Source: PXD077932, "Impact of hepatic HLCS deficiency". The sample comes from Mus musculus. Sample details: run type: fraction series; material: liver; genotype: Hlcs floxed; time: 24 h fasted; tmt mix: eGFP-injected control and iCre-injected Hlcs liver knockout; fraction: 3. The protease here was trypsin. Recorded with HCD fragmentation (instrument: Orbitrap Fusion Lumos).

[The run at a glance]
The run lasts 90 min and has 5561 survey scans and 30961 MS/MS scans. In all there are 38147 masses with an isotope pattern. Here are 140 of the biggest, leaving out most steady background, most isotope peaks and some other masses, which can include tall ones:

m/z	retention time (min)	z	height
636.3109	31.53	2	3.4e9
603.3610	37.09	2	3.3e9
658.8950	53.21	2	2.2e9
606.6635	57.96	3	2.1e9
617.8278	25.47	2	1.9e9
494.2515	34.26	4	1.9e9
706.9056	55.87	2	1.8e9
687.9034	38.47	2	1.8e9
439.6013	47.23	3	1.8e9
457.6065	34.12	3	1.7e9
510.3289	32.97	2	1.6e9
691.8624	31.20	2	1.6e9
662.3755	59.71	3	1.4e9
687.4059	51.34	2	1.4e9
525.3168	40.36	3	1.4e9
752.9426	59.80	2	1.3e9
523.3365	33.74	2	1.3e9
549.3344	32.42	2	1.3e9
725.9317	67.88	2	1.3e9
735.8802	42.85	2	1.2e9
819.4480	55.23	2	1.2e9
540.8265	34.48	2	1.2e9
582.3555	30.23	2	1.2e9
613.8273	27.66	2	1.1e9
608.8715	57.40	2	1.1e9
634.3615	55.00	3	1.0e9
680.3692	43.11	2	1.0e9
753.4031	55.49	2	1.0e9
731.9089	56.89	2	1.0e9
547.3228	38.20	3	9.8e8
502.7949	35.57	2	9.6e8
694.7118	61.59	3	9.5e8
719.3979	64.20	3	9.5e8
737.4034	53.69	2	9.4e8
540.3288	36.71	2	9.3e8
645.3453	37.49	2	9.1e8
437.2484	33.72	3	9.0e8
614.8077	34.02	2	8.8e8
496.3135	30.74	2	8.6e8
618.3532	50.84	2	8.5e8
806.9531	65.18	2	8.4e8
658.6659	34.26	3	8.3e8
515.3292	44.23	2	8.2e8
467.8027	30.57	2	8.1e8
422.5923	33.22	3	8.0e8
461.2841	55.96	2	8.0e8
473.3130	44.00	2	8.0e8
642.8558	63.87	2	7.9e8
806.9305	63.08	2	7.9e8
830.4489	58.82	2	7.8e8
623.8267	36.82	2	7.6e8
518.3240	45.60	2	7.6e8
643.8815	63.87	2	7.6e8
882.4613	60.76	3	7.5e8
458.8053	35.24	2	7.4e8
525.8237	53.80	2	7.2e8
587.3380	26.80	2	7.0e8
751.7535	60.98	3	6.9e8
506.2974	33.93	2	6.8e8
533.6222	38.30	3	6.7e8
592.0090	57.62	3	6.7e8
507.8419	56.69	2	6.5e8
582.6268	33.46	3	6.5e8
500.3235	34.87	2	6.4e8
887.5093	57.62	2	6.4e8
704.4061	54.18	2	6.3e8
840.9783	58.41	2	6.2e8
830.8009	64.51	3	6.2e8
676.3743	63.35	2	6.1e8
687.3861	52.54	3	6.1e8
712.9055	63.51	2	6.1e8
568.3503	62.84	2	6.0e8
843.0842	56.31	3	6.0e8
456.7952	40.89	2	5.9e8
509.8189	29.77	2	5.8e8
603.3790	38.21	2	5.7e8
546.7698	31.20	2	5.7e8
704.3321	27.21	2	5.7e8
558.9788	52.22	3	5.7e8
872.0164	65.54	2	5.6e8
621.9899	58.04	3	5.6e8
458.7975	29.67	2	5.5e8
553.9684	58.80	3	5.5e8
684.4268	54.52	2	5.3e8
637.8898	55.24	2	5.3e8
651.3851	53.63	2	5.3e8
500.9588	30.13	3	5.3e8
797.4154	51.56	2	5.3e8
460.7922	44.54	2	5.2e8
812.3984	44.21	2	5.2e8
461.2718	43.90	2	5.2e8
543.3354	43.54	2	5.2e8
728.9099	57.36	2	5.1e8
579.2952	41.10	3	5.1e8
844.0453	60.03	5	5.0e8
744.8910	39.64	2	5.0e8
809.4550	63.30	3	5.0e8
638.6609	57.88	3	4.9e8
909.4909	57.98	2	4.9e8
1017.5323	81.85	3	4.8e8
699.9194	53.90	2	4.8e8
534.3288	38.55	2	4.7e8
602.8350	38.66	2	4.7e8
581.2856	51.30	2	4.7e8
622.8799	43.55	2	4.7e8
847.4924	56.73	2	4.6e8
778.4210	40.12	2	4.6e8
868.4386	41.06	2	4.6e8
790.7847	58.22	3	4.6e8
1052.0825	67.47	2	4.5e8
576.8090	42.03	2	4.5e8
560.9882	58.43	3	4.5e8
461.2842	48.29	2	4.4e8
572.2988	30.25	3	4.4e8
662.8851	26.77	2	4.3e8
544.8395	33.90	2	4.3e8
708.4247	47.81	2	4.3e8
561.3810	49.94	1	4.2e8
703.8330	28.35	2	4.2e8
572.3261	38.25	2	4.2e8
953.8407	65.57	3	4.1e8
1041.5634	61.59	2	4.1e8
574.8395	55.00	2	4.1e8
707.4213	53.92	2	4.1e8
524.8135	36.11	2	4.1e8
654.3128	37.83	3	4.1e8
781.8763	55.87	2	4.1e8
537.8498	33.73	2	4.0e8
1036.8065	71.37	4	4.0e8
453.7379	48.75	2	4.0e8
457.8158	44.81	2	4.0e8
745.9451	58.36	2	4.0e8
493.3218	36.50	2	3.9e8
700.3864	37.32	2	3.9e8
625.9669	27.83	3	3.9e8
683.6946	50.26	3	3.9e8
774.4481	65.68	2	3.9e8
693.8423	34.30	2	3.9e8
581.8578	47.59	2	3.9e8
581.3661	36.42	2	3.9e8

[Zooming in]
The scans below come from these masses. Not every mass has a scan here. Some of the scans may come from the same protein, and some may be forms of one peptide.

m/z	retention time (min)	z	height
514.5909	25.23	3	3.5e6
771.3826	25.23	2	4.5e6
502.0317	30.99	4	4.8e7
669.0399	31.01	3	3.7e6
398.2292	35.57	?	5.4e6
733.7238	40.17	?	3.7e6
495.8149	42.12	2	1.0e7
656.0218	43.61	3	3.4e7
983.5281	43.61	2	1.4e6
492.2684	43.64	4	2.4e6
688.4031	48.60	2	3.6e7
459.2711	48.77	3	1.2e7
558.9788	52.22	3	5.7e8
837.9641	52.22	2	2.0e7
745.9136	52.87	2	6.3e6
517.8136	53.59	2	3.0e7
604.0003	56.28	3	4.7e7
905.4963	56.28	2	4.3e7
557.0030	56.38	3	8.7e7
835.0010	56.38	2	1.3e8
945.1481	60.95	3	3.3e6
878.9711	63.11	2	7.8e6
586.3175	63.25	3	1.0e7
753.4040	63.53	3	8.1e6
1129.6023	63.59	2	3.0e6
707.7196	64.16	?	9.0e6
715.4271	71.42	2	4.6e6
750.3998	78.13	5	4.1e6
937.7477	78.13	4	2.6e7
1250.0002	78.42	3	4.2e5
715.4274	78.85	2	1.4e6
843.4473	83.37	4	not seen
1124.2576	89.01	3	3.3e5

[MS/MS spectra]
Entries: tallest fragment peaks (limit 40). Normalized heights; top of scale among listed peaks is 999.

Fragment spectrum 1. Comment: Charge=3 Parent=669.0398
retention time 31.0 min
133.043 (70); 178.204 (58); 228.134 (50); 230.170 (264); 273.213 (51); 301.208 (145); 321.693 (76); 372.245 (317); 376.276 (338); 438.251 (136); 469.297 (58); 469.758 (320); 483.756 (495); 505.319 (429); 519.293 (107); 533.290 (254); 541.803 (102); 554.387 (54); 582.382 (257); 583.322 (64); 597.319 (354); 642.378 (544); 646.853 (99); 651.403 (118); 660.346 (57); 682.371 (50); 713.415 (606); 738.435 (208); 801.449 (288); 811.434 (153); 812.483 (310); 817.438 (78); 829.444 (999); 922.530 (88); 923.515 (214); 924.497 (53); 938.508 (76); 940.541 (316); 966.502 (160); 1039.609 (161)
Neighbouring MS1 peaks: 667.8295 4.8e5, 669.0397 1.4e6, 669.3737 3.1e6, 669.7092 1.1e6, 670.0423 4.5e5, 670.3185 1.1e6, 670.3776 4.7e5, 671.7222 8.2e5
Matched peaks: immonium C(cam) (133.043), internal VQ (228.134), cleaved tag (230.170), a1 (273.213), b1 (301.208), y3(2+) (321.693), b2 (372.245), y1 (376.276), b3 (469.297), b7(2+) (483.756), y2 (505.319), b8(2+) (533.290), a4 (554.387), b4 (582.382), b9(2+) (597.319), y3 (642.378), b10(2+) (646.853), b5-H2O (651.403), y9-NH3(2+) (660.346), b11(2+) (682.371), y4 (713.415), a6 (801.449), b6-H2O (811.434), y5 (812.483), y12(2+) (817.438), b6 (829.444), y6-H2O (922.530), y6-NH3 (923.515), a7 (938.508), y6 (940.541), b7 (966.502), y7 (1039.609)
Top candidate: (+229.16)-AAPISC(+57.02)HVQVAHEK(+229.16) - 99%
Protein: Glucokinase regulatory protein (Gckr, Q91X44)

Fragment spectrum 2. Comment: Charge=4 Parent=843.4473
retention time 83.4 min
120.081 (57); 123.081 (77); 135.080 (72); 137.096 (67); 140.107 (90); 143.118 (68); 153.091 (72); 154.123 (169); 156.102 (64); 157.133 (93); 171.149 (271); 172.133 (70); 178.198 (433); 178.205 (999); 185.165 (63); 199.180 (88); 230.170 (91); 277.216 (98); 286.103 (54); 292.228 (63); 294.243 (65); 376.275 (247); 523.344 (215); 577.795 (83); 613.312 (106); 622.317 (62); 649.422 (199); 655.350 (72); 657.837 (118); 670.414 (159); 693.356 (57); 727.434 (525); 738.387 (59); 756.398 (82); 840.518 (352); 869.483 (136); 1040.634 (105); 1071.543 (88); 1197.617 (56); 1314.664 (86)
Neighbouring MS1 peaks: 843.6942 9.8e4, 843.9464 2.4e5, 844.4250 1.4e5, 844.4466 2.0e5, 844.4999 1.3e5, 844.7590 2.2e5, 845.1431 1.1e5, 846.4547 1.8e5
Matched peaks: immonium F (120.081), cleaved tag (230.170), y1 (376.275), y2 (523.344), b12-H2O(2+) (577.795), b13-H2O(2+) (613.312), b13(2+) (622.317), b7 (655.350), b14(2+) (657.837), y3 (670.414), b15(2+) (693.356), y4 (727.434), b8-H2O (738.387), b8 (756.398), y5 (840.518), b9 (869.483), y7 (1040.634), b11 (1071.543), b14 (1314.664)
Top candidate: RTGPAATTLSDTAAAESLVDSSEVTVIGFFK(+229.16) - 90%
Protein: Protein disulfide-isomerase (P4hb, P09103)

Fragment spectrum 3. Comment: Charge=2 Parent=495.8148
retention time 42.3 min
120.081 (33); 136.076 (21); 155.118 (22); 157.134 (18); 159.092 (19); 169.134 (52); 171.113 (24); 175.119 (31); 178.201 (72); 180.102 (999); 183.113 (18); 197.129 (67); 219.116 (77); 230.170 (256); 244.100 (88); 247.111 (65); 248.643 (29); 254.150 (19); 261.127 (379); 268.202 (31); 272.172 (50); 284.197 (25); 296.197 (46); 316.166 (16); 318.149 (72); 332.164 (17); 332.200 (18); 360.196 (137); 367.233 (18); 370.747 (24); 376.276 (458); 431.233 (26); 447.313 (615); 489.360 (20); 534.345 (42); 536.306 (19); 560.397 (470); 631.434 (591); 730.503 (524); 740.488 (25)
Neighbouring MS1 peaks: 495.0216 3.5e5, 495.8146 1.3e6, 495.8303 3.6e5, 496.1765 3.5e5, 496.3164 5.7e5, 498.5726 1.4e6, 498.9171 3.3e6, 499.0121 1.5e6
Matched peaks: internal VA (171.113), b2-CH4SO (197.129), internal M(+15.99)V-CO (219.116), cleaved tag (230.170), internal M(+15.99)V (247.111), b2 (261.127), internal VAL (284.197), b3-CH4SO (296.197), internal M(+15.99)VA (318.149), a3 (332.200), b3 (360.196), b4-CH4SO (367.233), y1 (376.276), b4 (431.233), y2 (447.313), y3 (560.397), y4 (631.434), y5 (730.503)
Top candidate: LM(+15.99)VALAK(+229.16) - 99%
Protein: Annexin A2 (Anxa2, P07356)

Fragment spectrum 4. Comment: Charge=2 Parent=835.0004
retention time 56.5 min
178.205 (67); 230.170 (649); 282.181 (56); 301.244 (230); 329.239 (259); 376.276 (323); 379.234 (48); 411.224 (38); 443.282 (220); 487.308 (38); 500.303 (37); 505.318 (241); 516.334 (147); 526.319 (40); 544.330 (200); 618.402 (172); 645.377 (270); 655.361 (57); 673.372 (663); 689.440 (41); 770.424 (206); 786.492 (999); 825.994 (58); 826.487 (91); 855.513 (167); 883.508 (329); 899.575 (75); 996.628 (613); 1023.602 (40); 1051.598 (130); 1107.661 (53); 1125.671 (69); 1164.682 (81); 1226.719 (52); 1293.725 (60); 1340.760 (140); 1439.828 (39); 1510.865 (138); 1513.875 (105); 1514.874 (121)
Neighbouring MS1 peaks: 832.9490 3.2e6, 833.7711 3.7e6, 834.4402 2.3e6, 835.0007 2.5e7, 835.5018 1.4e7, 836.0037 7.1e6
Matched peaks: cleaved tag (230.170), internal LPA (282.181), a1 (301.244), b1 (329.239), y1 (376.276), internal PLPA (379.234), internal PAIE (411.224), b2 (443.282), y2-H2O (487.308), y2 (505.318), a3 (516.334), b3-H2O (526.319), b3 (544.330), y3 (618.402), a4 (645.377), b4-H2O (655.361), b4 (673.372), y4 (689.440), b5 (770.424), y5 (786.492), precursor-H2O(2+) (825.994), precursor-NH3(2+) (826.487), a6 (855.513), b6 (883.508), y6 (899.575), y7 (996.628), a8 (1023.602), b8 (1051.598), y8-H2O (1107.661), y8 (1125.671), b9 (1164.682), y9 (1226.719), b10 (1293.725), y10 (1340.760)
Top candidate: (+229.16)-VNTEPLPAIEK(+229.16) - 99%
Protein: Phenazine biosynthesis-like domain-containing protein 1 (Pbld1, Q9DCG6) (or a close relative)

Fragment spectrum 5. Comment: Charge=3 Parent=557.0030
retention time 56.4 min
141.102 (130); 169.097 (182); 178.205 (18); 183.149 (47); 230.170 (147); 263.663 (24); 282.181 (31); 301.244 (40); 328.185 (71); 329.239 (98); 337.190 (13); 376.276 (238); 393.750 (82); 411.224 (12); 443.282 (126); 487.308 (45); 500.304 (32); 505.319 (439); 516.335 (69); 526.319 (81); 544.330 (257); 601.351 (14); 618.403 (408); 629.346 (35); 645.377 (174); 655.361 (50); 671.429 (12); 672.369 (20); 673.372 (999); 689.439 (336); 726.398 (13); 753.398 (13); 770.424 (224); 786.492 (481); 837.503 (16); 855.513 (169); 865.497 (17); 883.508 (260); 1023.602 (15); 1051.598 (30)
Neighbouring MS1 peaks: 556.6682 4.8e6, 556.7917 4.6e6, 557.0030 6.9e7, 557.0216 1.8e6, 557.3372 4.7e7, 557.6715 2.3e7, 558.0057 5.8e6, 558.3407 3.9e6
Same neutral mass as scan 4, at another charge and at about the same time. Shared peaks include scan 4's b5, b6, b8, y1, y2, y3, y4 and y5.
Matched peaks: internal PA-CO (141.102), internal PA (169.097), cleaved tag (230.170), internal LPA (282.181), a1 (301.244), b1 (329.239), y1 (376.276), y5(2+) (393.750), internal PAIE (411.224), b2 (443.282), y2-H2O (487.308), y2 (505.319), a3 (516.335), b3-H2O (526.319), b3 (544.330), y3 (618.403), a4 (645.377), b4-H2O (655.361), y4-H2O (671.429), b4 (673.372), y4 (689.439), b5-NH3 (753.398), b5 (770.424), y5 (786.492), a6 (855.513), b6-H2O (865.497), b6 (883.508), a8 (1023.602), b8 (1051.598)
Top candidate: (+229.16)-VNTEPLPAIEK(+229.16) - 99%
Protein: Phenazine biosynthesis-like domain-containing protein 1 (Pbld1, Q9DCG6) (or a close relative)

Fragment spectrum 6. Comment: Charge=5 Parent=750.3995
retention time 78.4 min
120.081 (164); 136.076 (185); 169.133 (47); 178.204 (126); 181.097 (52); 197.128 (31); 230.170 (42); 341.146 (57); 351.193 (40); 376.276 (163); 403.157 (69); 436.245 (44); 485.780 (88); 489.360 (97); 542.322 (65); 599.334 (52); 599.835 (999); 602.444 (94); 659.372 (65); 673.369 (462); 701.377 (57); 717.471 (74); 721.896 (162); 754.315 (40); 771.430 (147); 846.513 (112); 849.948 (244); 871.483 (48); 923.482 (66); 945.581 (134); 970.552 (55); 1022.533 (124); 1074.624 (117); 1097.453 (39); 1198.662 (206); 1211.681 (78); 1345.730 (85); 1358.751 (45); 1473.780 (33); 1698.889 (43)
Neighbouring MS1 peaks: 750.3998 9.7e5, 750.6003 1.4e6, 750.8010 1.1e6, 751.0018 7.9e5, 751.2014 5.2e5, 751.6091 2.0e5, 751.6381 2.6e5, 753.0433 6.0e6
Matched peaks: immonium F (120.081), immonium Y (136.076), internal PV-CO (169.133), internal PV (197.128), cleaved tag (230.170), internal PQD (341.146), b4(2+) (351.193), y1 (376.276), b6(2+) (436.245), b7(2+) (485.780), y2 (489.360), b8(2+) (542.322), b9(2+) (599.835), y3 (602.444), b10(2+) (673.369), b4 (701.377), y4 (717.471), b11(2+) (721.896), internal PQDFHE (754.315), b12(2+) (771.430), y5 (846.513), y12(2+) (849.948), b6 (871.483), y13(2+) (923.482), y6 (945.581), b7 (970.552), y15(2+) (1022.533), y7 (1074.624), b9 (1198.662), y8 (1211.681), b10 (1345.730), y9 (1358.751), y10 (1473.780), y12 (1698.889)
Top candidate: (+229.16)-RAEDGIVLDFPVYPTFPQDFHEVEDLIK(+229.16) - 99%
Protein: Phenazine biosynthesis-like domain-containing protein 1 (Pbld1, Q9DCG6)

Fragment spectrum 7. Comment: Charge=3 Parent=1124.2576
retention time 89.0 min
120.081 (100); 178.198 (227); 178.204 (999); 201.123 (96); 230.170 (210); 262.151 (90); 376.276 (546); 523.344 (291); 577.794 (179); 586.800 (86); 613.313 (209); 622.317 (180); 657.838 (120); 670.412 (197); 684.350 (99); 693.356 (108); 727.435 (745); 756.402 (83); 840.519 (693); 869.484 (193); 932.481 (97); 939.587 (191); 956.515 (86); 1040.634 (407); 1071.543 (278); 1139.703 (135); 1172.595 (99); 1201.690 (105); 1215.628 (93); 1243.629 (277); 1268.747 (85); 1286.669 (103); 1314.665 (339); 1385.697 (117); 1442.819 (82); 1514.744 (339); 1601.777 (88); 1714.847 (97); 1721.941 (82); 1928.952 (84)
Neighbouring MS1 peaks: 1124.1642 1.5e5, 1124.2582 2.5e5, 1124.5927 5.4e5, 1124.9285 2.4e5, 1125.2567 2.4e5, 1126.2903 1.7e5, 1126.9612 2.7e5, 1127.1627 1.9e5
The same neutral mass as scan 2, at another charge, but 6 min later. Shared peaks include scan 2's b14(2+), b15(2+), y1, y2, y3, y4, y5 and y7.
Matched peaks: immonium F (120.081), internal LS (201.123), cleaved tag (230.170), y1 (376.276), y2 (523.344), b12-H2O(2+) (577.794), b12(2+) (586.800), b13-H2O(2+) (613.313), b13(2+) (622.317), b14(2+) (657.838), y3 (670.412), b15-H2O(2+) (684.350), b15(2+) (693.356), y4 (727.435), b8 (756.402), y5 (840.519), b9 (869.484), y6 (939.587), b10 (956.515), y7 (1040.634), b11 (1071.543), y8 (1139.703), b12 (1172.595), a13 (1215.628), b13 (1243.629), y9 (1268.747), a14 (1286.669), b14 (1314.665), b15 (1385.697), y11 (1442.819), b16 (1514.744), b17 (1601.777), b18 (1714.847), b20 (1928.952)
Top candidate: RTGPAATTLSDTAAAESLVDSSEVTVIGFFK(+229.16) - 99%
Protein: Protein disulfide-isomerase (P4hb, P09103)

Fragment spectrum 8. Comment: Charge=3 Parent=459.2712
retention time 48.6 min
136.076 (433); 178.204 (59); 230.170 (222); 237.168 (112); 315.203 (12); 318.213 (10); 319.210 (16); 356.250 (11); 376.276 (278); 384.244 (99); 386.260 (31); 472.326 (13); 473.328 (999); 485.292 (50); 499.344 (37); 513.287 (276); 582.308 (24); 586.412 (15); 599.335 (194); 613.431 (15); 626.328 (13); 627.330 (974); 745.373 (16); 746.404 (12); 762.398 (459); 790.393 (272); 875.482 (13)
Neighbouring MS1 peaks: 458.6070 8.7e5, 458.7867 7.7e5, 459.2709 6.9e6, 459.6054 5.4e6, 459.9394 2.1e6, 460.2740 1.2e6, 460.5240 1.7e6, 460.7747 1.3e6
Matched peaks: immonium Y (136.076), cleaved tag (230.170), y2(2+) (237.168), a2 (356.250), y1 (376.276), b2 (384.244), y2 (473.328), a3 (485.292), b3 (513.287), y3 (586.412), a4 (599.335), b4 (627.330), a5 (762.398), b5 (790.393)
Top candidate: (+229.16)-PGENYLPK(+229.16) - 90%

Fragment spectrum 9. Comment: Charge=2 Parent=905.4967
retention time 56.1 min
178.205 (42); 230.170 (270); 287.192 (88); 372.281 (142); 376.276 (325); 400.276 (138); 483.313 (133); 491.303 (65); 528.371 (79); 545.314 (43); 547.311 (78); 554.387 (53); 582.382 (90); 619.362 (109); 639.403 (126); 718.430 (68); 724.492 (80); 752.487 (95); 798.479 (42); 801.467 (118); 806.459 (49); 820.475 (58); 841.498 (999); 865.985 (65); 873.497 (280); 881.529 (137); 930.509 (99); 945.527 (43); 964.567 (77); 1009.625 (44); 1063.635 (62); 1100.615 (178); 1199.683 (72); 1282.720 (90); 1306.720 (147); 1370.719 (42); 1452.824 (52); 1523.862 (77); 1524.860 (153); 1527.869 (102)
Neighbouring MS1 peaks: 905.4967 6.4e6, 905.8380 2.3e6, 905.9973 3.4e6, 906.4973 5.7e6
Matched peaks: cleaved tag (230.170), b1 (287.192), a2 (372.281), y1 (376.276), b2 (400.276), b3-CH4SO (483.313), y2 (491.303), b3 (547.311), b4-CH4SO (582.382), y3 (619.362), b5-CH4SO (639.403), y4 (718.430), b6-CH4SO (752.487), b6-H2O (798.479), y5-CH4SO (801.467), precursor-CH4SO(2+) (873.497), b7-CH4SO (881.529), y6-CH4SO (930.509), b7 (945.527), y8-CH4SO (1100.615), y9-CH4SO (1199.683), b11-CH4SO (1370.719)
Top candidate: (+229.16)-GLM(+15.99)VGIEM(+15.99)VQDK(+229.16) - 99%
Protein: Alanine--glyoxylate aminotransferase 2, mitochondrial (Agxt2, Q3UEG6)

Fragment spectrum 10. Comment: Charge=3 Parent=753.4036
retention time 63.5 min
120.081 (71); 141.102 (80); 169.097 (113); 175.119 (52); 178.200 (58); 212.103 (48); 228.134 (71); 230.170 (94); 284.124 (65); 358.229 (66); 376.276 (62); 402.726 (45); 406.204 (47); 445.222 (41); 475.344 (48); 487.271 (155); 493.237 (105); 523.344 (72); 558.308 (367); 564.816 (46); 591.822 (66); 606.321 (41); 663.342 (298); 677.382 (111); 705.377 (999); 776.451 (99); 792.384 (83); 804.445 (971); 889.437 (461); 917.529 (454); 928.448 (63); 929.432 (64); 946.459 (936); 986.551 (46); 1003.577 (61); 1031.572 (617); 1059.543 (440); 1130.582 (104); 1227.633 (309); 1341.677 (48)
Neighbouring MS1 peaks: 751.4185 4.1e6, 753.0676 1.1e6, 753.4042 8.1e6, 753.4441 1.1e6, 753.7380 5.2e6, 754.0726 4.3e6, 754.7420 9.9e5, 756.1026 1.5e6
Matched peaks: immonium F (120.081), internal PA-CO (141.102), internal PA (169.097), y1 (175.119), internal NP (212.103), internal LN (228.134), cleaved tag (230.170), internal GPE (284.124), b1 (358.229), y4 (406.204), y9(2+) (445.222), b2 (487.271), y5 (493.237), b3 (558.308), y6 (606.321), y7 (663.342), a4 (677.382), b4 (705.377), a5 (776.451), y8 (792.384), b5 (804.445), y9 (889.437), b6 (917.529), y10-H2O (928.448), y10-NH3 (929.432), y10 (946.459), a7 (1003.577), b7 (1031.572), y11 (1059.543), y12 (1130.582), y13 (1227.633), y14 (1341.677)
Top candidate: (+229.16)-QEAFVLNPAIGPEGLSGSSR - 99%
Protein: Glucokinase regulatory protein (Gckr, Q91X44)

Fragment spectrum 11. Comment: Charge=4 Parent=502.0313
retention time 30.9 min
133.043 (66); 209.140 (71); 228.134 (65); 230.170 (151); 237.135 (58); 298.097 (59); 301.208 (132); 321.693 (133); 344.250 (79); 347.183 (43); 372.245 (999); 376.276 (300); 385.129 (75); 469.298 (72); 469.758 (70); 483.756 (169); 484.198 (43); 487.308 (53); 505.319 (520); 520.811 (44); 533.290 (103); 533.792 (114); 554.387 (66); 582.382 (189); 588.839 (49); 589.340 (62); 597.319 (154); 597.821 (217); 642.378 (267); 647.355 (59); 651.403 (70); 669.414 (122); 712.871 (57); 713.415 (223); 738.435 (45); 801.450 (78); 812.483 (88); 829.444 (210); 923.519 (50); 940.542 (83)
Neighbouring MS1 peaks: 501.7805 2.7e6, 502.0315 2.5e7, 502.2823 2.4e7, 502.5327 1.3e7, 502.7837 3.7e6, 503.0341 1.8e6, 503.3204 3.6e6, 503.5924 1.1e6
Same neutral mass as scan 1, at another charge and at about the same time. The peaks in common include that scan's b9(2+), y1, y2, y3, y3(2+), y4, y5 and y6.
Matched peaks: immonium C(cam) (133.043), internal HV-CO (209.140), internal VQ (228.134), cleaved tag (230.170), internal HV (237.135), internal C(+57.02)H (298.097), b1 (301.208), y3(2+) (321.693), a2 (344.250), b2 (372.245), y1 (376.276), internal SC(+57.02)H (385.129), b3 (469.298), b7(2+) (483.756), internal SC(+57.02)HV (484.198), y2-H2O (487.308), y2 (505.319), b8(2+) (533.290), b8(2+) 13C (533.792), a4 (554.387), b4 (582.382), y8(2+) (588.839), y8(2+) 13C (589.340), b9(2+) (597.319), b9(2+) 13C (597.821), y3 (642.378), b5-H2O (651.403), b5 (669.414), y4 (713.415), a6 (801.450), y5 (812.483), b6 (829.444), y6-NH3 (923.519), y6 (940.542)
Top candidate: (+229.16)-AAPISC(+57.02)HVQVAHEK(+229.16) - 99%
Protein: Glucokinase regulatory protein (Gckr, Q91X44)

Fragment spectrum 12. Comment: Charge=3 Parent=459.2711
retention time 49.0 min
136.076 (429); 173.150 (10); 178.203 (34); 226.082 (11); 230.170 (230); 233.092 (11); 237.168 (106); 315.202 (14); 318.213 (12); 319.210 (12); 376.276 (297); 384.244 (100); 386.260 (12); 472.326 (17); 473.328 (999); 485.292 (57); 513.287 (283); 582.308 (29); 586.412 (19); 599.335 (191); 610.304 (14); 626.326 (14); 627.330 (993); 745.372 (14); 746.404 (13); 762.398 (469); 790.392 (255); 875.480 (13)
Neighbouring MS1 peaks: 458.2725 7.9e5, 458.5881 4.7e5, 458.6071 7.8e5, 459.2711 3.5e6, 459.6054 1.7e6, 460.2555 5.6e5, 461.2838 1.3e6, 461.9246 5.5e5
Same precursor as scan 8 and at about the same time. Recurring here: scan 8's b2, b3, b4, b5, y1, y2, y2(2+) and y3.
Matched peaks: immonium Y (136.076), cleaved tag (230.170), y2(2+) (237.168), y1 (376.276), b2 (384.244), y2 (473.328), a3 (485.292), b3 (513.287), y3 (586.412), a4 (599.335), b4-NH3 (610.304), b4 (627.330), a5 (762.398), b5 (790.392)
Top candidate: (+229.16)-PGENYLPK(+229.16) - 90%

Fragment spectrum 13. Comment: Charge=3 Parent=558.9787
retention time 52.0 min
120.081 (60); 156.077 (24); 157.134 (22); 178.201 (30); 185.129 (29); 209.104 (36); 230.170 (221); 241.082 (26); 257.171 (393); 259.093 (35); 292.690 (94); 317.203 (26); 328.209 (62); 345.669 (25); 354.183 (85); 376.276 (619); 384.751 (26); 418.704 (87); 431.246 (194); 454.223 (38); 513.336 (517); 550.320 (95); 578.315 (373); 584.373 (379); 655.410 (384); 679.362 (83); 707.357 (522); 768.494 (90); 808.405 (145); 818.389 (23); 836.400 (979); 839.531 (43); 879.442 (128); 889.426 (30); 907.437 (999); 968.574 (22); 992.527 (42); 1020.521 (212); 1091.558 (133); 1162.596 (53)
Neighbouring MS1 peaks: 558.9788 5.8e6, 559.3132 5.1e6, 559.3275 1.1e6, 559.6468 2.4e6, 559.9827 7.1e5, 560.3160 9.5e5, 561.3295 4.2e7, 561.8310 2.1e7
Matched peaks: immonium F (120.081), internal AL-CO (157.134), internal AL (185.129), internal AH (209.104), cleaved tag (230.170), internal EE-H2O (241.082), y2(2+) (257.171), internal EE (259.093), y3(2+) (292.690), b1 (317.203), y4(2+) (328.209), y1 (376.276), y5(2+) (384.751), b2 (431.246), y2 (513.336), a3 (550.320), b3 (578.315), y3 (584.373), y4 (655.410), a4 (679.362), b4 (707.357), y5 (768.494), a5 (808.405), b5-H2O (818.389), b5 (836.400), y6 (839.531), a6 (879.442), b6-H2O (889.426), b6 (907.437), y7 (968.574), a7 (992.527), b7 (1020.521), b8 (1091.558), b9 (1162.596)
Top candidate: (+229.16)-SNFEEALAAHK(+229.16) - 99%
Protein: Protein disulfide-isomerase (P4hb, P09103)

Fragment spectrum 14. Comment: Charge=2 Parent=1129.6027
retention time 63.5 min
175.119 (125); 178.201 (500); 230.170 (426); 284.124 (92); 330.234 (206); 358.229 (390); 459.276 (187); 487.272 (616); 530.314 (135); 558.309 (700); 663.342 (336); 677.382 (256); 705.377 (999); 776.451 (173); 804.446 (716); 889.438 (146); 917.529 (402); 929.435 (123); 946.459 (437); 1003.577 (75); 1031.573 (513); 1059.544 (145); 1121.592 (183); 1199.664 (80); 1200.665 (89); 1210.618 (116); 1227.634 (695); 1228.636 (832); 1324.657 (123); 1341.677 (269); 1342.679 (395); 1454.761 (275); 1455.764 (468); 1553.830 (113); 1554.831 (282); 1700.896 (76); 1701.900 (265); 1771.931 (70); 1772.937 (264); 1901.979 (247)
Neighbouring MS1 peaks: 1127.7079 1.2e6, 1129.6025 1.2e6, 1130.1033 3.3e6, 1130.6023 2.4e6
Same neutral mass as scan 10, at another charge and at about the same time. Recurring here: that scan's b7, y1, y7, y9, y10, y11, y13 and y14.
Matched peaks: y1 (175.119), cleaved tag (230.170), internal GPE (284.124), a1 (330.234), b1 (358.229), a2 (459.276), b2 (487.272), a3 (530.314), b3 (558.309), y7 (663.342), a4 (677.382), b4 (705.377), a5 (776.451), b5 (804.446), y9 (889.438), b6 (917.529), y10-NH3 (929.435), y10 (946.459), a7 (1003.577), b7 (1031.573), y11 (1059.544), b9 (1199.664), b9 13C (1200.665), y13-NH3 (1210.618), y13 (1227.634), y13 13C (1228.636), y14-NH3 (1324.657), y14 (1341.677), y14 13C (1342.679), y15 (1454.761), y15 13C (1455.764), y16 (1553.830), y17 (1700.896), y18 (1771.931)
Top candidate: (+229.16)-QEAFVLNPAIGPEGLSGSSR - 99%
Protein: Glucokinase regulatory protein (Gckr, Q91X44)

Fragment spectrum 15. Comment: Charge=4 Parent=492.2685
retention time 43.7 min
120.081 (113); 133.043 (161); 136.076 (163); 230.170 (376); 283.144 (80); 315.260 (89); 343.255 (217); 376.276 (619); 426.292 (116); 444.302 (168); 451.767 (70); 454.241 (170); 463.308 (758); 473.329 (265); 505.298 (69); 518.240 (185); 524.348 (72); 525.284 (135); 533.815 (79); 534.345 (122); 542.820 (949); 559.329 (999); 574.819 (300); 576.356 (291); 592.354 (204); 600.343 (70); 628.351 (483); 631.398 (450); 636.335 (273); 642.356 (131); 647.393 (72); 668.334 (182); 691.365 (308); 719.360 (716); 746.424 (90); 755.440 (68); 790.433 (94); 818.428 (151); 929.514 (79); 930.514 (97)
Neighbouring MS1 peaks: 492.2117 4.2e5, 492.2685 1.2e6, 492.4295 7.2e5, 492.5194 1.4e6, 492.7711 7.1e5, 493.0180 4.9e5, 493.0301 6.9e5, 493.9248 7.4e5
Matched peaks: immonium C(cam) (133.043), cleaved tag (230.170), a1 (315.260), b1 (343.255), y1 (376.276), b2-H2O (426.292), b2 (444.302), y6(2+) (451.767), y2 (463.308), internal VM(+15.99)RD (518.240), y7(2+) (525.284), y3 (534.345), y8-CH4SO(2+) (542.820), b3 (559.329), y8(2+) (574.819), y4 (631.398), b9(2+) (668.334), a4 (691.365), b4 (719.360), y5 (746.424), a5 (790.433), b5 (818.428)
Top candidate: (+229.16)-LTDC(+57.02)VVM(+15.99)RDPASK(+229.16) - 99%
Protein: Heterogeneous nuclear ribonucleoproteins A2/B1 (Hnrnpa2b1, O88569)

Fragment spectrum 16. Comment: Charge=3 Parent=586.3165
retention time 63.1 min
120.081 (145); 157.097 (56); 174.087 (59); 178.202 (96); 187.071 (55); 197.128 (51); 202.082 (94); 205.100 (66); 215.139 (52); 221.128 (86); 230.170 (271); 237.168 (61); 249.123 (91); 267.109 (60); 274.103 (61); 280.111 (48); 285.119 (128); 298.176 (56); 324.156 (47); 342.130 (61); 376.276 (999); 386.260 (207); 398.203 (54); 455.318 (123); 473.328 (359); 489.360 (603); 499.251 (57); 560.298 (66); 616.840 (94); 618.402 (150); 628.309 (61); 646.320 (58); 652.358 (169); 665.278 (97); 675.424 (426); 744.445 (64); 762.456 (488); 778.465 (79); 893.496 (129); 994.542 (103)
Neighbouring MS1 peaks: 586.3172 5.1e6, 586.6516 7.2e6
Matched peaks: immonium F (120.081), a2 (174.087), internal GE (187.071), internal TL-H2O (197.128), b2 (202.082), internal TL (215.139), internal TF-CO (221.128), cleaved tag (230.170), internal TF (249.123), internal SGE (274.103), b3-H2O (285.119), y1 (376.276), b4-H2O (398.203), y2 (489.360), b5-H2O (499.251), y3 (618.402), b6-H2O (646.320), y4 (675.424), y5-H2O (744.445), y5 (762.456), y6 (893.496), y7 (994.542)
Top candidate: NSTLTFVTMSGELK(+229.16) - 99%
Protein: Phenazine biosynthesis-like domain-containing protein 1 (Pbld1, Q9DCG6) (or a close relative)

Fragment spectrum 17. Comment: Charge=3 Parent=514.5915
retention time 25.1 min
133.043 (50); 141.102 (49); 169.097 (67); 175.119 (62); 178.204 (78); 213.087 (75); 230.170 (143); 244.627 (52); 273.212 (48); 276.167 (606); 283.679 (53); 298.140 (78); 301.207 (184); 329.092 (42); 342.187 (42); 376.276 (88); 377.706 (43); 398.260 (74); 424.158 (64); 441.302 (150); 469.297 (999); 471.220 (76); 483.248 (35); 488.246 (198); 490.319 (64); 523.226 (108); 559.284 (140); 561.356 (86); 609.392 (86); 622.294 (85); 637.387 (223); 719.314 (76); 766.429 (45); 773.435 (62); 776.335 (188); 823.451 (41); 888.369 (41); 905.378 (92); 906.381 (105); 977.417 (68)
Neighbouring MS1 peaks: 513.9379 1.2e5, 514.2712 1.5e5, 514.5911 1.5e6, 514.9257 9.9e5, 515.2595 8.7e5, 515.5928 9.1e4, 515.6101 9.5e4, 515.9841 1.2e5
Matched peaks: immonium C(cam) (133.043), internal PA-CO (141.102), internal PA (169.097), y1 (175.119), internal PD (213.087), cleaved tag (230.170), y4(2+) (244.627), a1 (273.212), y2 (276.167), internal PAE (298.140), b1 (301.207), b2 (398.260), a3 (441.302), b3 (469.297), y4-NH3 (471.220), y4 (488.246), y5 (559.284), a5 (609.392), b5 (637.387), y6 (719.314), b6 (766.429), y7 (776.335), b7 (823.451), y8 (905.378), y8 13C (906.381)
Top candidate: (+229.16)-APAPAEGC(+57.02)APDTR - 99%
Protein: E3 ubiquitin-protein ligase RNF149 (Rnf149, Q3U2C5)

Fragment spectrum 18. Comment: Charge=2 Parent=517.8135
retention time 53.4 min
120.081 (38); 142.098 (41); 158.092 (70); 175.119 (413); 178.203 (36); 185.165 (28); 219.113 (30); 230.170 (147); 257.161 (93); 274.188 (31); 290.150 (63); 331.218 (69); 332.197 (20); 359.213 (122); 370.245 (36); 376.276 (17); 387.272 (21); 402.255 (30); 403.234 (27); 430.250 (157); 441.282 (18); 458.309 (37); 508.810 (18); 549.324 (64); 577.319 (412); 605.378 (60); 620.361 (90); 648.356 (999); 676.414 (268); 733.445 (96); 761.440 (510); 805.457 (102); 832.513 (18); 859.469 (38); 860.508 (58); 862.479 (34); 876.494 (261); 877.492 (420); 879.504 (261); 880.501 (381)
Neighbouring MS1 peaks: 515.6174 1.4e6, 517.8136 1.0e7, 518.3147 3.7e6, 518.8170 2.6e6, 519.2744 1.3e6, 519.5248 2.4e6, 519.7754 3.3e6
Matched peaks: immonium F (120.081), y1-NH3 (158.092), y1 (175.119), internal AF (219.113), cleaved tag (230.170), y2-NH3 (257.161), y2 (274.188), internal AFA (290.150), a1 (331.218), internal FAL (332.197), b1 (359.213), y3-NH3 (370.245), y3 (387.272), a2 (402.255), internal AFAL (403.234), b2 (430.250), y4-NH3 (441.282), y4 (458.309), precursor-H2O(2+) (508.810), a3 (549.324), b3 (577.319), y5 (605.378), a4 (620.361), b4 (648.356), y6 (676.414), a5 (733.445), b5 (761.440), a6 (832.513), b6 (860.508)
Top candidate: (+229.16)-EAFALVR - 99%
Protein: Alanine--glyoxylate aminotransferase 2, mitochondrial (Agxt2, Q3UEG6)

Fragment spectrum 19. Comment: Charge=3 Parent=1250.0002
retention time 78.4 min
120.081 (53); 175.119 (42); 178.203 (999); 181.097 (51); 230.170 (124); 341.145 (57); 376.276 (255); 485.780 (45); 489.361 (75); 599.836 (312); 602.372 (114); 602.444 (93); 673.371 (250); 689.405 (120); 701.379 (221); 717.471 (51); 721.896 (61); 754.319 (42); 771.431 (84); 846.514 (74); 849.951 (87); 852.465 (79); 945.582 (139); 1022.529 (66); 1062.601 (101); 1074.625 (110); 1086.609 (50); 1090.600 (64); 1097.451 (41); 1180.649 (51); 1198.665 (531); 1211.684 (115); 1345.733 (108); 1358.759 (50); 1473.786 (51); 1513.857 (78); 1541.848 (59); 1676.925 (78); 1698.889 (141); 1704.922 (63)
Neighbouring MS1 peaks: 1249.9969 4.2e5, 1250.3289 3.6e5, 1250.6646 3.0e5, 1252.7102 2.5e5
The same neutral mass as scan 6, in a different charge state and at about the same time. Recurring here: that scan's y6, y7, y8, y9, y10, y12, y12(2+) and y15(2+).
Matched peaks: immonium F (120.081), cleaved tag (230.170), internal PQD (341.145), y1 (376.276), b7(2+) (485.780), y2 (489.361), b9(2+) (599.836), y3 (602.444), b10(2+) (673.371), b4 (701.379), y4 (717.471), b11(2+) (721.896), internal PQDFHE (754.319), b12(2+) (771.431), y5 (846.514), y12(2+) (849.951), y6 (945.582), y15(2+) (1022.529), y7 (1074.625), b9-H2O (1180.649), b9 (1198.665), y8 (1211.684), b10 (1345.733), y9 (1358.759), y10 (1473.786), a12 (1513.857), b12 (1541.848), a13 (1676.925), y12 (1698.889), b13 (1704.922)
Top candidate: (+229.16)-RAEDGIVLDFPVYPTFPQDFHEVEDLIK(+229.16) - 99%
Protein: Phenazine biosynthesis-like domain-containing protein 1 (Pbld1, Q9DCG6)

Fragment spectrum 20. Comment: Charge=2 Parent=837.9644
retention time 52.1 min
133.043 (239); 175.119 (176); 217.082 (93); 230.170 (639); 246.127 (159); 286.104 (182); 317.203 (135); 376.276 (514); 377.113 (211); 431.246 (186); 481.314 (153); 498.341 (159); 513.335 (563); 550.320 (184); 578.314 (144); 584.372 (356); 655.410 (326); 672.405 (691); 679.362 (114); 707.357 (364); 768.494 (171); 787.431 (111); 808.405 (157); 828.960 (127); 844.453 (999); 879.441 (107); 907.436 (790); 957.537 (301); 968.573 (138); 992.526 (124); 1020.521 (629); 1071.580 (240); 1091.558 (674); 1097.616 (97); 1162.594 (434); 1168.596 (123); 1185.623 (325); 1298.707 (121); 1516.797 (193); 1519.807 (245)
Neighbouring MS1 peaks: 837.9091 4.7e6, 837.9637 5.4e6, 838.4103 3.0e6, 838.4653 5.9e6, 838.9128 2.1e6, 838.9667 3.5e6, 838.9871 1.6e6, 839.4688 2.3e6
Same neutral mass as scan 13, in a different charge state and at about the same time. Recurring here: that scan's b8, b9, y1, y2, y3, y4, y5 and y7.
Matched peaks: cleaved tag (230.170), b1 (317.203), y1 (376.276), b2 (431.246), y2 (513.335), a3 (550.320), b3 (578.314), y3 (584.372), y4 (655.410), a4 (679.362), b4 (707.357), y5 (768.494), precursor-H2O(2+) (828.960), a6 (879.441), b6 (907.436), y7 (968.573), a7 (992.526), b7 (1020.521), b8 (1091.558), y8 (1097.616), b9 (1162.594)
Top candidate: (+229.16)-SNFEEALAAHK(+229.16) - 99%
Protein: Protein disulfide-isomerase (P4hb, P09103)

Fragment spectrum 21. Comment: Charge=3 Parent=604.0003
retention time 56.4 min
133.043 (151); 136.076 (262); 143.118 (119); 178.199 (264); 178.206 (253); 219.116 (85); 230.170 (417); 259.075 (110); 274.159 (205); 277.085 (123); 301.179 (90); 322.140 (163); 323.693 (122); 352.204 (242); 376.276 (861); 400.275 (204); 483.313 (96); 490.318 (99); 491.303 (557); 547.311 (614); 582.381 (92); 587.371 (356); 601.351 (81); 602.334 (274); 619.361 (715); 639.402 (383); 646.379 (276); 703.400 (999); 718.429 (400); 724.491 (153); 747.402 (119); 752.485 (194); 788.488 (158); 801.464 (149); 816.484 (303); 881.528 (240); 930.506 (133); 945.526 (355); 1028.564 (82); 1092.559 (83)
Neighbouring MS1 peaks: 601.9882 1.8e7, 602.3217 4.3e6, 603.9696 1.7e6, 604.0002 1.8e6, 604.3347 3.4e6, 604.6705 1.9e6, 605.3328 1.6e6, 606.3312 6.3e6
The same neutral mass as scan 9, at another charge and at about the same time. Recurring here: scan 9's b2, b3, b7, y1, y2, y3 and y4.
Matched peaks: cleaved tag (230.170), internal EM(+15.99)-H2O (259.075), internal EM(+15.99) (277.085), y3-H2O(2+) (301.179), y1 (376.276), b2 (400.275), b3-CH4SO (483.313), y2 (491.303), b3 (547.311), b4-CH4SO (582.381), y3-H2O (601.351), y3-NH3 (602.334), y3 (619.361), b5-CH4SO (639.402), b4 (646.379), b5 (703.400), y4 (718.429), b6-CH4SO (752.485), a6 (788.488), y5-CH4SO (801.464), b6 (816.484), b7-CH4SO (881.528), y6-CH4SO (930.506), b7 (945.526), b8-CH4SO (1028.564), b8 (1092.559)
Top candidate: (+229.16)-GLM(+15.99)VGIEM(+15.99)VQDK(+229.16) - 99%
Protein: Alanine--glyoxylate aminotransferase 2, mitochondrial (Agxt2, Q3UEG6)

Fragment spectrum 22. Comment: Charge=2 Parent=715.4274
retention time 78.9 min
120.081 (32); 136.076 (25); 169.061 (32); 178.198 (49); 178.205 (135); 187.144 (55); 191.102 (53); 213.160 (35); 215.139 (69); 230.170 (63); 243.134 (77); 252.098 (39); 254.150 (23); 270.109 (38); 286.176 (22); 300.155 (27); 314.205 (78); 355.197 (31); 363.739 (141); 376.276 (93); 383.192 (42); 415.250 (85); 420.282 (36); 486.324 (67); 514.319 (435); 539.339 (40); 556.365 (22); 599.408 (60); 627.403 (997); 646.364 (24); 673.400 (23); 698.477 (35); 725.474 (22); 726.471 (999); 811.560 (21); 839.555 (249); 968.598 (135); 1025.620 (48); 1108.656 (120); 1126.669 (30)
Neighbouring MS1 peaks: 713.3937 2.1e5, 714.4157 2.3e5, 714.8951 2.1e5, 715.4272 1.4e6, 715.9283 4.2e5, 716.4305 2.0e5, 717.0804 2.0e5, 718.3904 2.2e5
Matched peaks: internal TL-CO (187.144), y2 (191.102), internal VI (213.160), internal TL (215.139), cleaved tag (230.170), internal LE (243.134), y3-H2O (286.176), internal LEG (300.155), b3 (415.250), a4 (486.324), b4 (514.319), a5 (599.408), b5 (627.403), a6 (698.477), b6 (726.471), a7 (811.560), b7 (839.555), b8 (968.598), b9 (1025.620), b10-H2O (1108.656), b10 (1126.669)
Top candidate: (+229.16)-GGAVIVLEGTLTA - 99%
Protein: Phenazine biosynthesis-like domain-containing protein 1 (Pbld1, Q9DCG6) (or a close relative)

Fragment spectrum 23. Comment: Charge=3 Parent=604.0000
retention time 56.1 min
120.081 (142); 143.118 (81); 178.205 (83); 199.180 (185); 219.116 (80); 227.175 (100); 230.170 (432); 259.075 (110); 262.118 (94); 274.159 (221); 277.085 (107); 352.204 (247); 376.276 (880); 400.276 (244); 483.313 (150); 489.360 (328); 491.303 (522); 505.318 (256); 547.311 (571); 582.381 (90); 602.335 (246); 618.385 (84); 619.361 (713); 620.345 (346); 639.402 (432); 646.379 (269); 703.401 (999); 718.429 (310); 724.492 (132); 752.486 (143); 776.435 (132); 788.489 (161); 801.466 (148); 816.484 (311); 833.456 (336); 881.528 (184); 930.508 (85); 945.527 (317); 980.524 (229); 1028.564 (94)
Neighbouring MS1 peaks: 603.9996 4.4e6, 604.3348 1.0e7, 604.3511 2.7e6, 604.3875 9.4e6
The same neutral mass as scan 9, at another charge and at about the same time. The peaks in common include scan 9's b2, b3, b7, y1, y2, y3 and y4.
Matched peaks: cleaved tag (230.170), internal EM(+15.99)-H2O (259.075), internal EM(+15.99) (277.085), y1 (376.276), b2 (400.276), b3-CH4SO (483.313), y2 (491.303), b3 (547.311), b4-CH4SO (582.381), y3-NH3 (602.335), a4 (618.385), y3 (619.361), b5-CH4SO (639.402), b4 (646.379), b5 (703.401), y4 (718.429), b6-CH4SO (752.486), a6 (788.489), y5-CH4SO (801.466), b6 (816.484), b7-CH4SO (881.528), y6-CH4SO (930.508), b7 (945.527), b8-CH4SO (1028.564)
Top candidate: (+229.16)-GLM(+15.99)VGIEM(+15.99)VQDK(+229.16) - 99%
Protein: Alanine--glyoxylate aminotransferase 2, mitochondrial (Agxt2, Q3UEG6)

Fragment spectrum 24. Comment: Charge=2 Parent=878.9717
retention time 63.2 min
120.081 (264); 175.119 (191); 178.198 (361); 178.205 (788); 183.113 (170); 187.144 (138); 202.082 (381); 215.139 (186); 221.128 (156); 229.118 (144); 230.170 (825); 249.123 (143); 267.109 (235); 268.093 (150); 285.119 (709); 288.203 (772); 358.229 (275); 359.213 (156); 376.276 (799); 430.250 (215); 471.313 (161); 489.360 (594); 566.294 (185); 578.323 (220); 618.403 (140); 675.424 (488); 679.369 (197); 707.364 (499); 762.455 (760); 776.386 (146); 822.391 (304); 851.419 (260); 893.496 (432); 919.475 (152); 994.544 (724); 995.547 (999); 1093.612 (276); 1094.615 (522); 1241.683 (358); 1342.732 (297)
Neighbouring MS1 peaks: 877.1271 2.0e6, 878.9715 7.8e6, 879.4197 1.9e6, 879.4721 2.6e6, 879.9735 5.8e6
The same neutral mass as scan 16, at another charge and at about the same time. Shared peaks include that scan's b2, y1, y2, y3, y4, y5, y6 and y7.
Matched peaks: immonium F (120.081), b2 (202.082), cleaved tag (230.170), b3-H2O (285.119), y1 (376.276), y2 (489.360), y3 (618.403), y4 (675.424), y5 (762.455), y6 (893.496), y7 (994.544), y8 (1093.612)
Top candidate: NSTLTFVTMSGELK(+229.16) - 99%
Protein: Phenazine biosynthesis-like domain-containing protein 1 (Pbld1, Q9DCG6) (or a close relative)

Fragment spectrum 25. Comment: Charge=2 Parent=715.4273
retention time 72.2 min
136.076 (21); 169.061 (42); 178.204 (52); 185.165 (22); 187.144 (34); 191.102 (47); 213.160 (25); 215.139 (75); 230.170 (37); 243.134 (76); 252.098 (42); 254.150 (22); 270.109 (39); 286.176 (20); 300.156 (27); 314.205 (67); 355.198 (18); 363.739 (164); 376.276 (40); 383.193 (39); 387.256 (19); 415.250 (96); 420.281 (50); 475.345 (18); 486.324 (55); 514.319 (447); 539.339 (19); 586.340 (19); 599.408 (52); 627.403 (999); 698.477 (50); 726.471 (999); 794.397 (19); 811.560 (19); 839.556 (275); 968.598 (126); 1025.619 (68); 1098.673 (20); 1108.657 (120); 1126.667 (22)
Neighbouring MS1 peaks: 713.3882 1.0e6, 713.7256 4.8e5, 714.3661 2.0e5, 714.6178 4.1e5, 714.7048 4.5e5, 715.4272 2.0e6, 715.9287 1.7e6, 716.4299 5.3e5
Same precursor as scan 22, but 7 min earlier. The peaks in common include that scan's b4, b5, b6, b7, b8, b9, b10 and y2.
Matched peaks: internal VI-CO (185.165), internal TL-CO (187.144), y2 (191.102), internal VI (213.160), internal TL (215.139), cleaved tag (230.170), internal LE (243.134), y3-H2O (286.176), internal LEG (300.156), a3 (387.256), b3 (415.250), a4 (486.324), b4 (514.319), a5 (599.408), b5 (627.403), a6 (698.477), b6 (726.471), a7 (811.560), b7 (839.556), b8 (968.598), b9 (1025.619), a10 (1098.673), b10-H2O (1108.657), b10 (1126.667)
Top candidate: (+229.16)-GGAVIVLEGTLTA - 99%
Protein: Phenazine biosynthesis-like domain-containing protein 1 (Pbld1, Q9DCG6) (or a close relative)

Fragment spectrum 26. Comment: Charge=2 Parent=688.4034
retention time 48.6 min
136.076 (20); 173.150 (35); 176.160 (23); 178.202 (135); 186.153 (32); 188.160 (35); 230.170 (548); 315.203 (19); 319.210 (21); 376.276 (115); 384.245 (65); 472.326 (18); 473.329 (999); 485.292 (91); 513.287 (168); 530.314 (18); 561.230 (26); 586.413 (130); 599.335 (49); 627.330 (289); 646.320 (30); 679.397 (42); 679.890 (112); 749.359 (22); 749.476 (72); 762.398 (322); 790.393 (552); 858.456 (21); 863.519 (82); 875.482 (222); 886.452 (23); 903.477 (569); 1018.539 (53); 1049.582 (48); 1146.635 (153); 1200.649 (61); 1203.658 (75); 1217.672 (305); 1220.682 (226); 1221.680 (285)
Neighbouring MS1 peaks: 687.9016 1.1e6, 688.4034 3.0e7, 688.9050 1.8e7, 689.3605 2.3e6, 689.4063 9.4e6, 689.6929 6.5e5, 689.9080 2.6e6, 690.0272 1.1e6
The same neutral mass as scan 8, in a different charge state and at about the same time. The peaks in common include that scan's b2, b3, b4, b5, y1, y2 and y3.
Matched peaks: immonium Y (136.076), cleaved tag (230.170), y1 (376.276), b2 (384.245), y2 (473.329), a3 (485.292), b3 (513.287), y3 (586.413), a4 (599.335), b4 (627.330), precursor-H2O(2+) (679.397), precursor-NH3(2+) (679.890), y4 (749.476), a5 (762.398), b5 (790.393), y5 (863.519), a6 (875.482), b6-NH3 (886.452), b6 (903.477), y7 (1049.582)
Top candidate: (+229.16)-PGENYLPK(+229.16) - 90%

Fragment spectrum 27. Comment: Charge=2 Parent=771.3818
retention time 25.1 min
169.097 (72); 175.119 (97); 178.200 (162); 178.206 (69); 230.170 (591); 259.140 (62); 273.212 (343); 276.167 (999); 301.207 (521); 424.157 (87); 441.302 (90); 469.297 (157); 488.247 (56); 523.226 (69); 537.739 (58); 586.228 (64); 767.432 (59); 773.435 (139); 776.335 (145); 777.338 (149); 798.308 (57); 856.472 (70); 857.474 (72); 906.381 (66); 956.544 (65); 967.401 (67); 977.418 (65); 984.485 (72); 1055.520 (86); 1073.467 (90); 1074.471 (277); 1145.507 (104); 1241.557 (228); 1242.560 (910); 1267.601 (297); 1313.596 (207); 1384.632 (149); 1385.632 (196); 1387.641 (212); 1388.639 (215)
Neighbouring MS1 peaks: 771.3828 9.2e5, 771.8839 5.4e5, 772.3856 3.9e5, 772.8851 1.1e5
The same neutral mass as scan 17, at another charge and at about the same time. The peaks in common include scan 17's b1, b3, y1, y2, y4 and y7.
Matched peaks: y1 (175.119), cleaved tag (230.170), y2-NH3 (259.140), a1 (273.212), y2 (276.167), b1 (301.207), a3 (441.302), b3 (469.297), y4 (488.247), internal PAEGC(+57.02)A (586.228), y7 (776.335), y10 (1073.467), y12 (1241.557)
Top candidate: (+229.16)-APAPAEGC(+57.02)APDTR - 99%
Protein: E3 ubiquitin-protein ligase RNF149 (Rnf149, Q3U2C5)

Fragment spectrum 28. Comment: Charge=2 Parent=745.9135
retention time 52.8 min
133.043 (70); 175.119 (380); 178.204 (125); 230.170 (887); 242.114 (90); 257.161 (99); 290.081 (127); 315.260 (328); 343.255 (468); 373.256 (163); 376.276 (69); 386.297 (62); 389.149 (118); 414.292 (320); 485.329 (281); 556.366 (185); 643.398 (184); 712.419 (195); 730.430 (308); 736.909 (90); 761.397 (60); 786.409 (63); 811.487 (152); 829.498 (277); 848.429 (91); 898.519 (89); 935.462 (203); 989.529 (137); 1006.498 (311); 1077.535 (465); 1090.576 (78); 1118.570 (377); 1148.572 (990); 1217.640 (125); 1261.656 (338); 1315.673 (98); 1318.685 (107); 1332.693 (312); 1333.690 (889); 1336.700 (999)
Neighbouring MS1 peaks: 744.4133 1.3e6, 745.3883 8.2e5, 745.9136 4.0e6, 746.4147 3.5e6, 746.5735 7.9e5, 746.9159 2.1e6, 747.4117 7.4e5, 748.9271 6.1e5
Matched peaks: immonium C(cam) (133.043), y1 (175.119), cleaved tag (230.170), y2-NH3 (257.161), internal C(+57.02)E (290.081), a1 (315.260), b1 (343.255), y3 (373.256), a2 (386.297), internal VC(+57.02)E (389.149), b2 (414.292), b3 (485.329), b4 (556.366), b5 (643.398), b6-H2O (712.419), b6 (730.430), precursor-H2O(2+) (736.909), y6 (761.397), b7-H2O (811.487), b7 (829.498), y7 (848.429), y8 (935.462), b8 (989.529), y9 (1006.498), y10 (1077.535), a9 (1090.576), b9 (1118.570), y11 (1148.572), b10 (1217.640)
Top candidate: (+229.16)-LAAASSVC(+57.02)EVVR - 99%
Protein: Glucokinase regulatory protein (Gckr, Q91X44)

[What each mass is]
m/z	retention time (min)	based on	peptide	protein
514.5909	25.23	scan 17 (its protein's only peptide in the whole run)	(+229.16)-APAPAEGC(+57.02)APDTR	Rnf149 (rests on one peptide)
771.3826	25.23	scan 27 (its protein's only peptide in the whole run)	(+229.16)-APAPAEGC(+57.02)APDTR	Rnf149 (rests on one peptide)
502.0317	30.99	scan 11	(+229.16)-AAPISC(+57.02)HVQVAHEK(+229.16)	Gckr
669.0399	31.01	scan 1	(+229.16)-AAPISC(+57.02)HVQVAHEK(+229.16)	Gckr
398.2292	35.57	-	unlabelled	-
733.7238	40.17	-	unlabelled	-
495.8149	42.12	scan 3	LM(+15.99)VALAK(+229.16)	Anxa2
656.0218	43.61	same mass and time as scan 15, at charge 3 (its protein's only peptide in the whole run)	(+229.16)-LTDC(+57.02)VVM(+15.99)RDPASK(+229.16)	Hnrnpa2b1 (rests on one peptide)
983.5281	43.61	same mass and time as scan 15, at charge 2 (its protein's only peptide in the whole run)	(+229.16)-LTDC(+57.02)VVM(+15.99)RDPASK(+229.16)	Hnrnpa2b1 (rests on one peptide)
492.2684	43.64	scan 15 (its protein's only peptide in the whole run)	(+229.16)-LTDC(+57.02)VVM(+15.99)RDPASK(+229.16)	Hnrnpa2b1 (rests on one peptide)
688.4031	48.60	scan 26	(+229.16)-PGENYLPK(+229.16)	-
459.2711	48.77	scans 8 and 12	(+229.16)-PGENYLPK(+229.16)	-
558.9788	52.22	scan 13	(+229.16)-SNFEEALAAHK(+229.16)	P4hb
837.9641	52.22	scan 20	(+229.16)-SNFEEALAAHK(+229.16)	P4hb
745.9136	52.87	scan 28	(+229.16)-LAAASSVC(+57.02)EVVR	Gckr
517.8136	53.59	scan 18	(+229.16)-EAFALVR	Agxt2
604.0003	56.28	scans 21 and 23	(+229.16)-GLM(+15.99)VGIEM(+15.99)VQDK(+229.16)	Agxt2
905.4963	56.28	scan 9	(+229.16)-GLM(+15.99)VGIEM(+15.99)VQDK(+229.16)	Agxt2
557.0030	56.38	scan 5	(+229.16)-VNTEPLPAIEK(+229.16)	Pbld1 (or a close relative)
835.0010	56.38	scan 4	(+229.16)-VNTEPLPAIEK(+229.16)	Pbld1 (or a close relative)
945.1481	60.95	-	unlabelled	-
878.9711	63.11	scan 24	NSTLTFVTMSGELK(+229.16)	Pbld1 (or a close relative)
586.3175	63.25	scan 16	NSTLTFVTMSGELK(+229.16)	Pbld1 (or a close relative)
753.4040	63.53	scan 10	(+229.16)-QEAFVLNPAIGPEGLSGSSR	Gckr
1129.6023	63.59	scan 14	(+229.16)-QEAFVLNPAIGPEGLSGSSR	Gckr
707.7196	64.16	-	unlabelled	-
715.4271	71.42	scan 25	(+229.16)-GGAVIVLEGTLTA	Pbld1 (or a close relative)
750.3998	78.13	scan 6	(+229.16)-RAEDGIVLDFPVYPTFPQDFHEVEDLIK(+229.16)	Pbld1
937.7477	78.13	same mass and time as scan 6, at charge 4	(+229.16)-RAEDGIVLDFPVYPTFPQDFHEVEDLIK(+229.16)	Pbld1
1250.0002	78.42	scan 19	(+229.16)-RAEDGIVLDFPVYPTFPQDFHEVEDLIK(+229.16)	Pbld1
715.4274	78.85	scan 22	(+229.16)-GGAVIVLEGTLTA	Pbld1 (or a close relative)
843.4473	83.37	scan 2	RTGPAATTLSDTAAAESLVDSSEVTVIGFFK(+229.16)	P4hb
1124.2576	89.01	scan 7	RTGPAATTLSDTAAAESLVDSSEVTVIGFFK(+229.16)	P4hb

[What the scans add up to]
- Scans 1, 10, 11, 14 and 28: 3 peptides of Glucokinase regulatory protein (Gckr, Q91X44). These scans cover residues 240-259, 554-567 and 591-602 of its 623 residues.
- Scans 2, 7, 13 and 20: 2 peptides of Protein disulfide-isomerase (P4hb, P09103). These scans cover residues 34-44 and 134-164 of its 509 residues.
- Scans 4, 5, 6, 16, 19, 22, 24 and 25: 4 peptides of Phenazine biosynthesis-like domain-containing protein 1 (Pbld1, Q9DCG6). These scans cover residues 98-111, 114-141, 179-189 and 276-288 of its 288 residues. 3 of the peptides could also come from a close relative.
- Scans 9, 18, 21 and 23: 2 peptides of Alanine--glyoxylate aminotransferase 2, mitochondrial (Agxt2, Q3UEG6). These scans cover residues 304-310 and 434-445 of its 513 residues.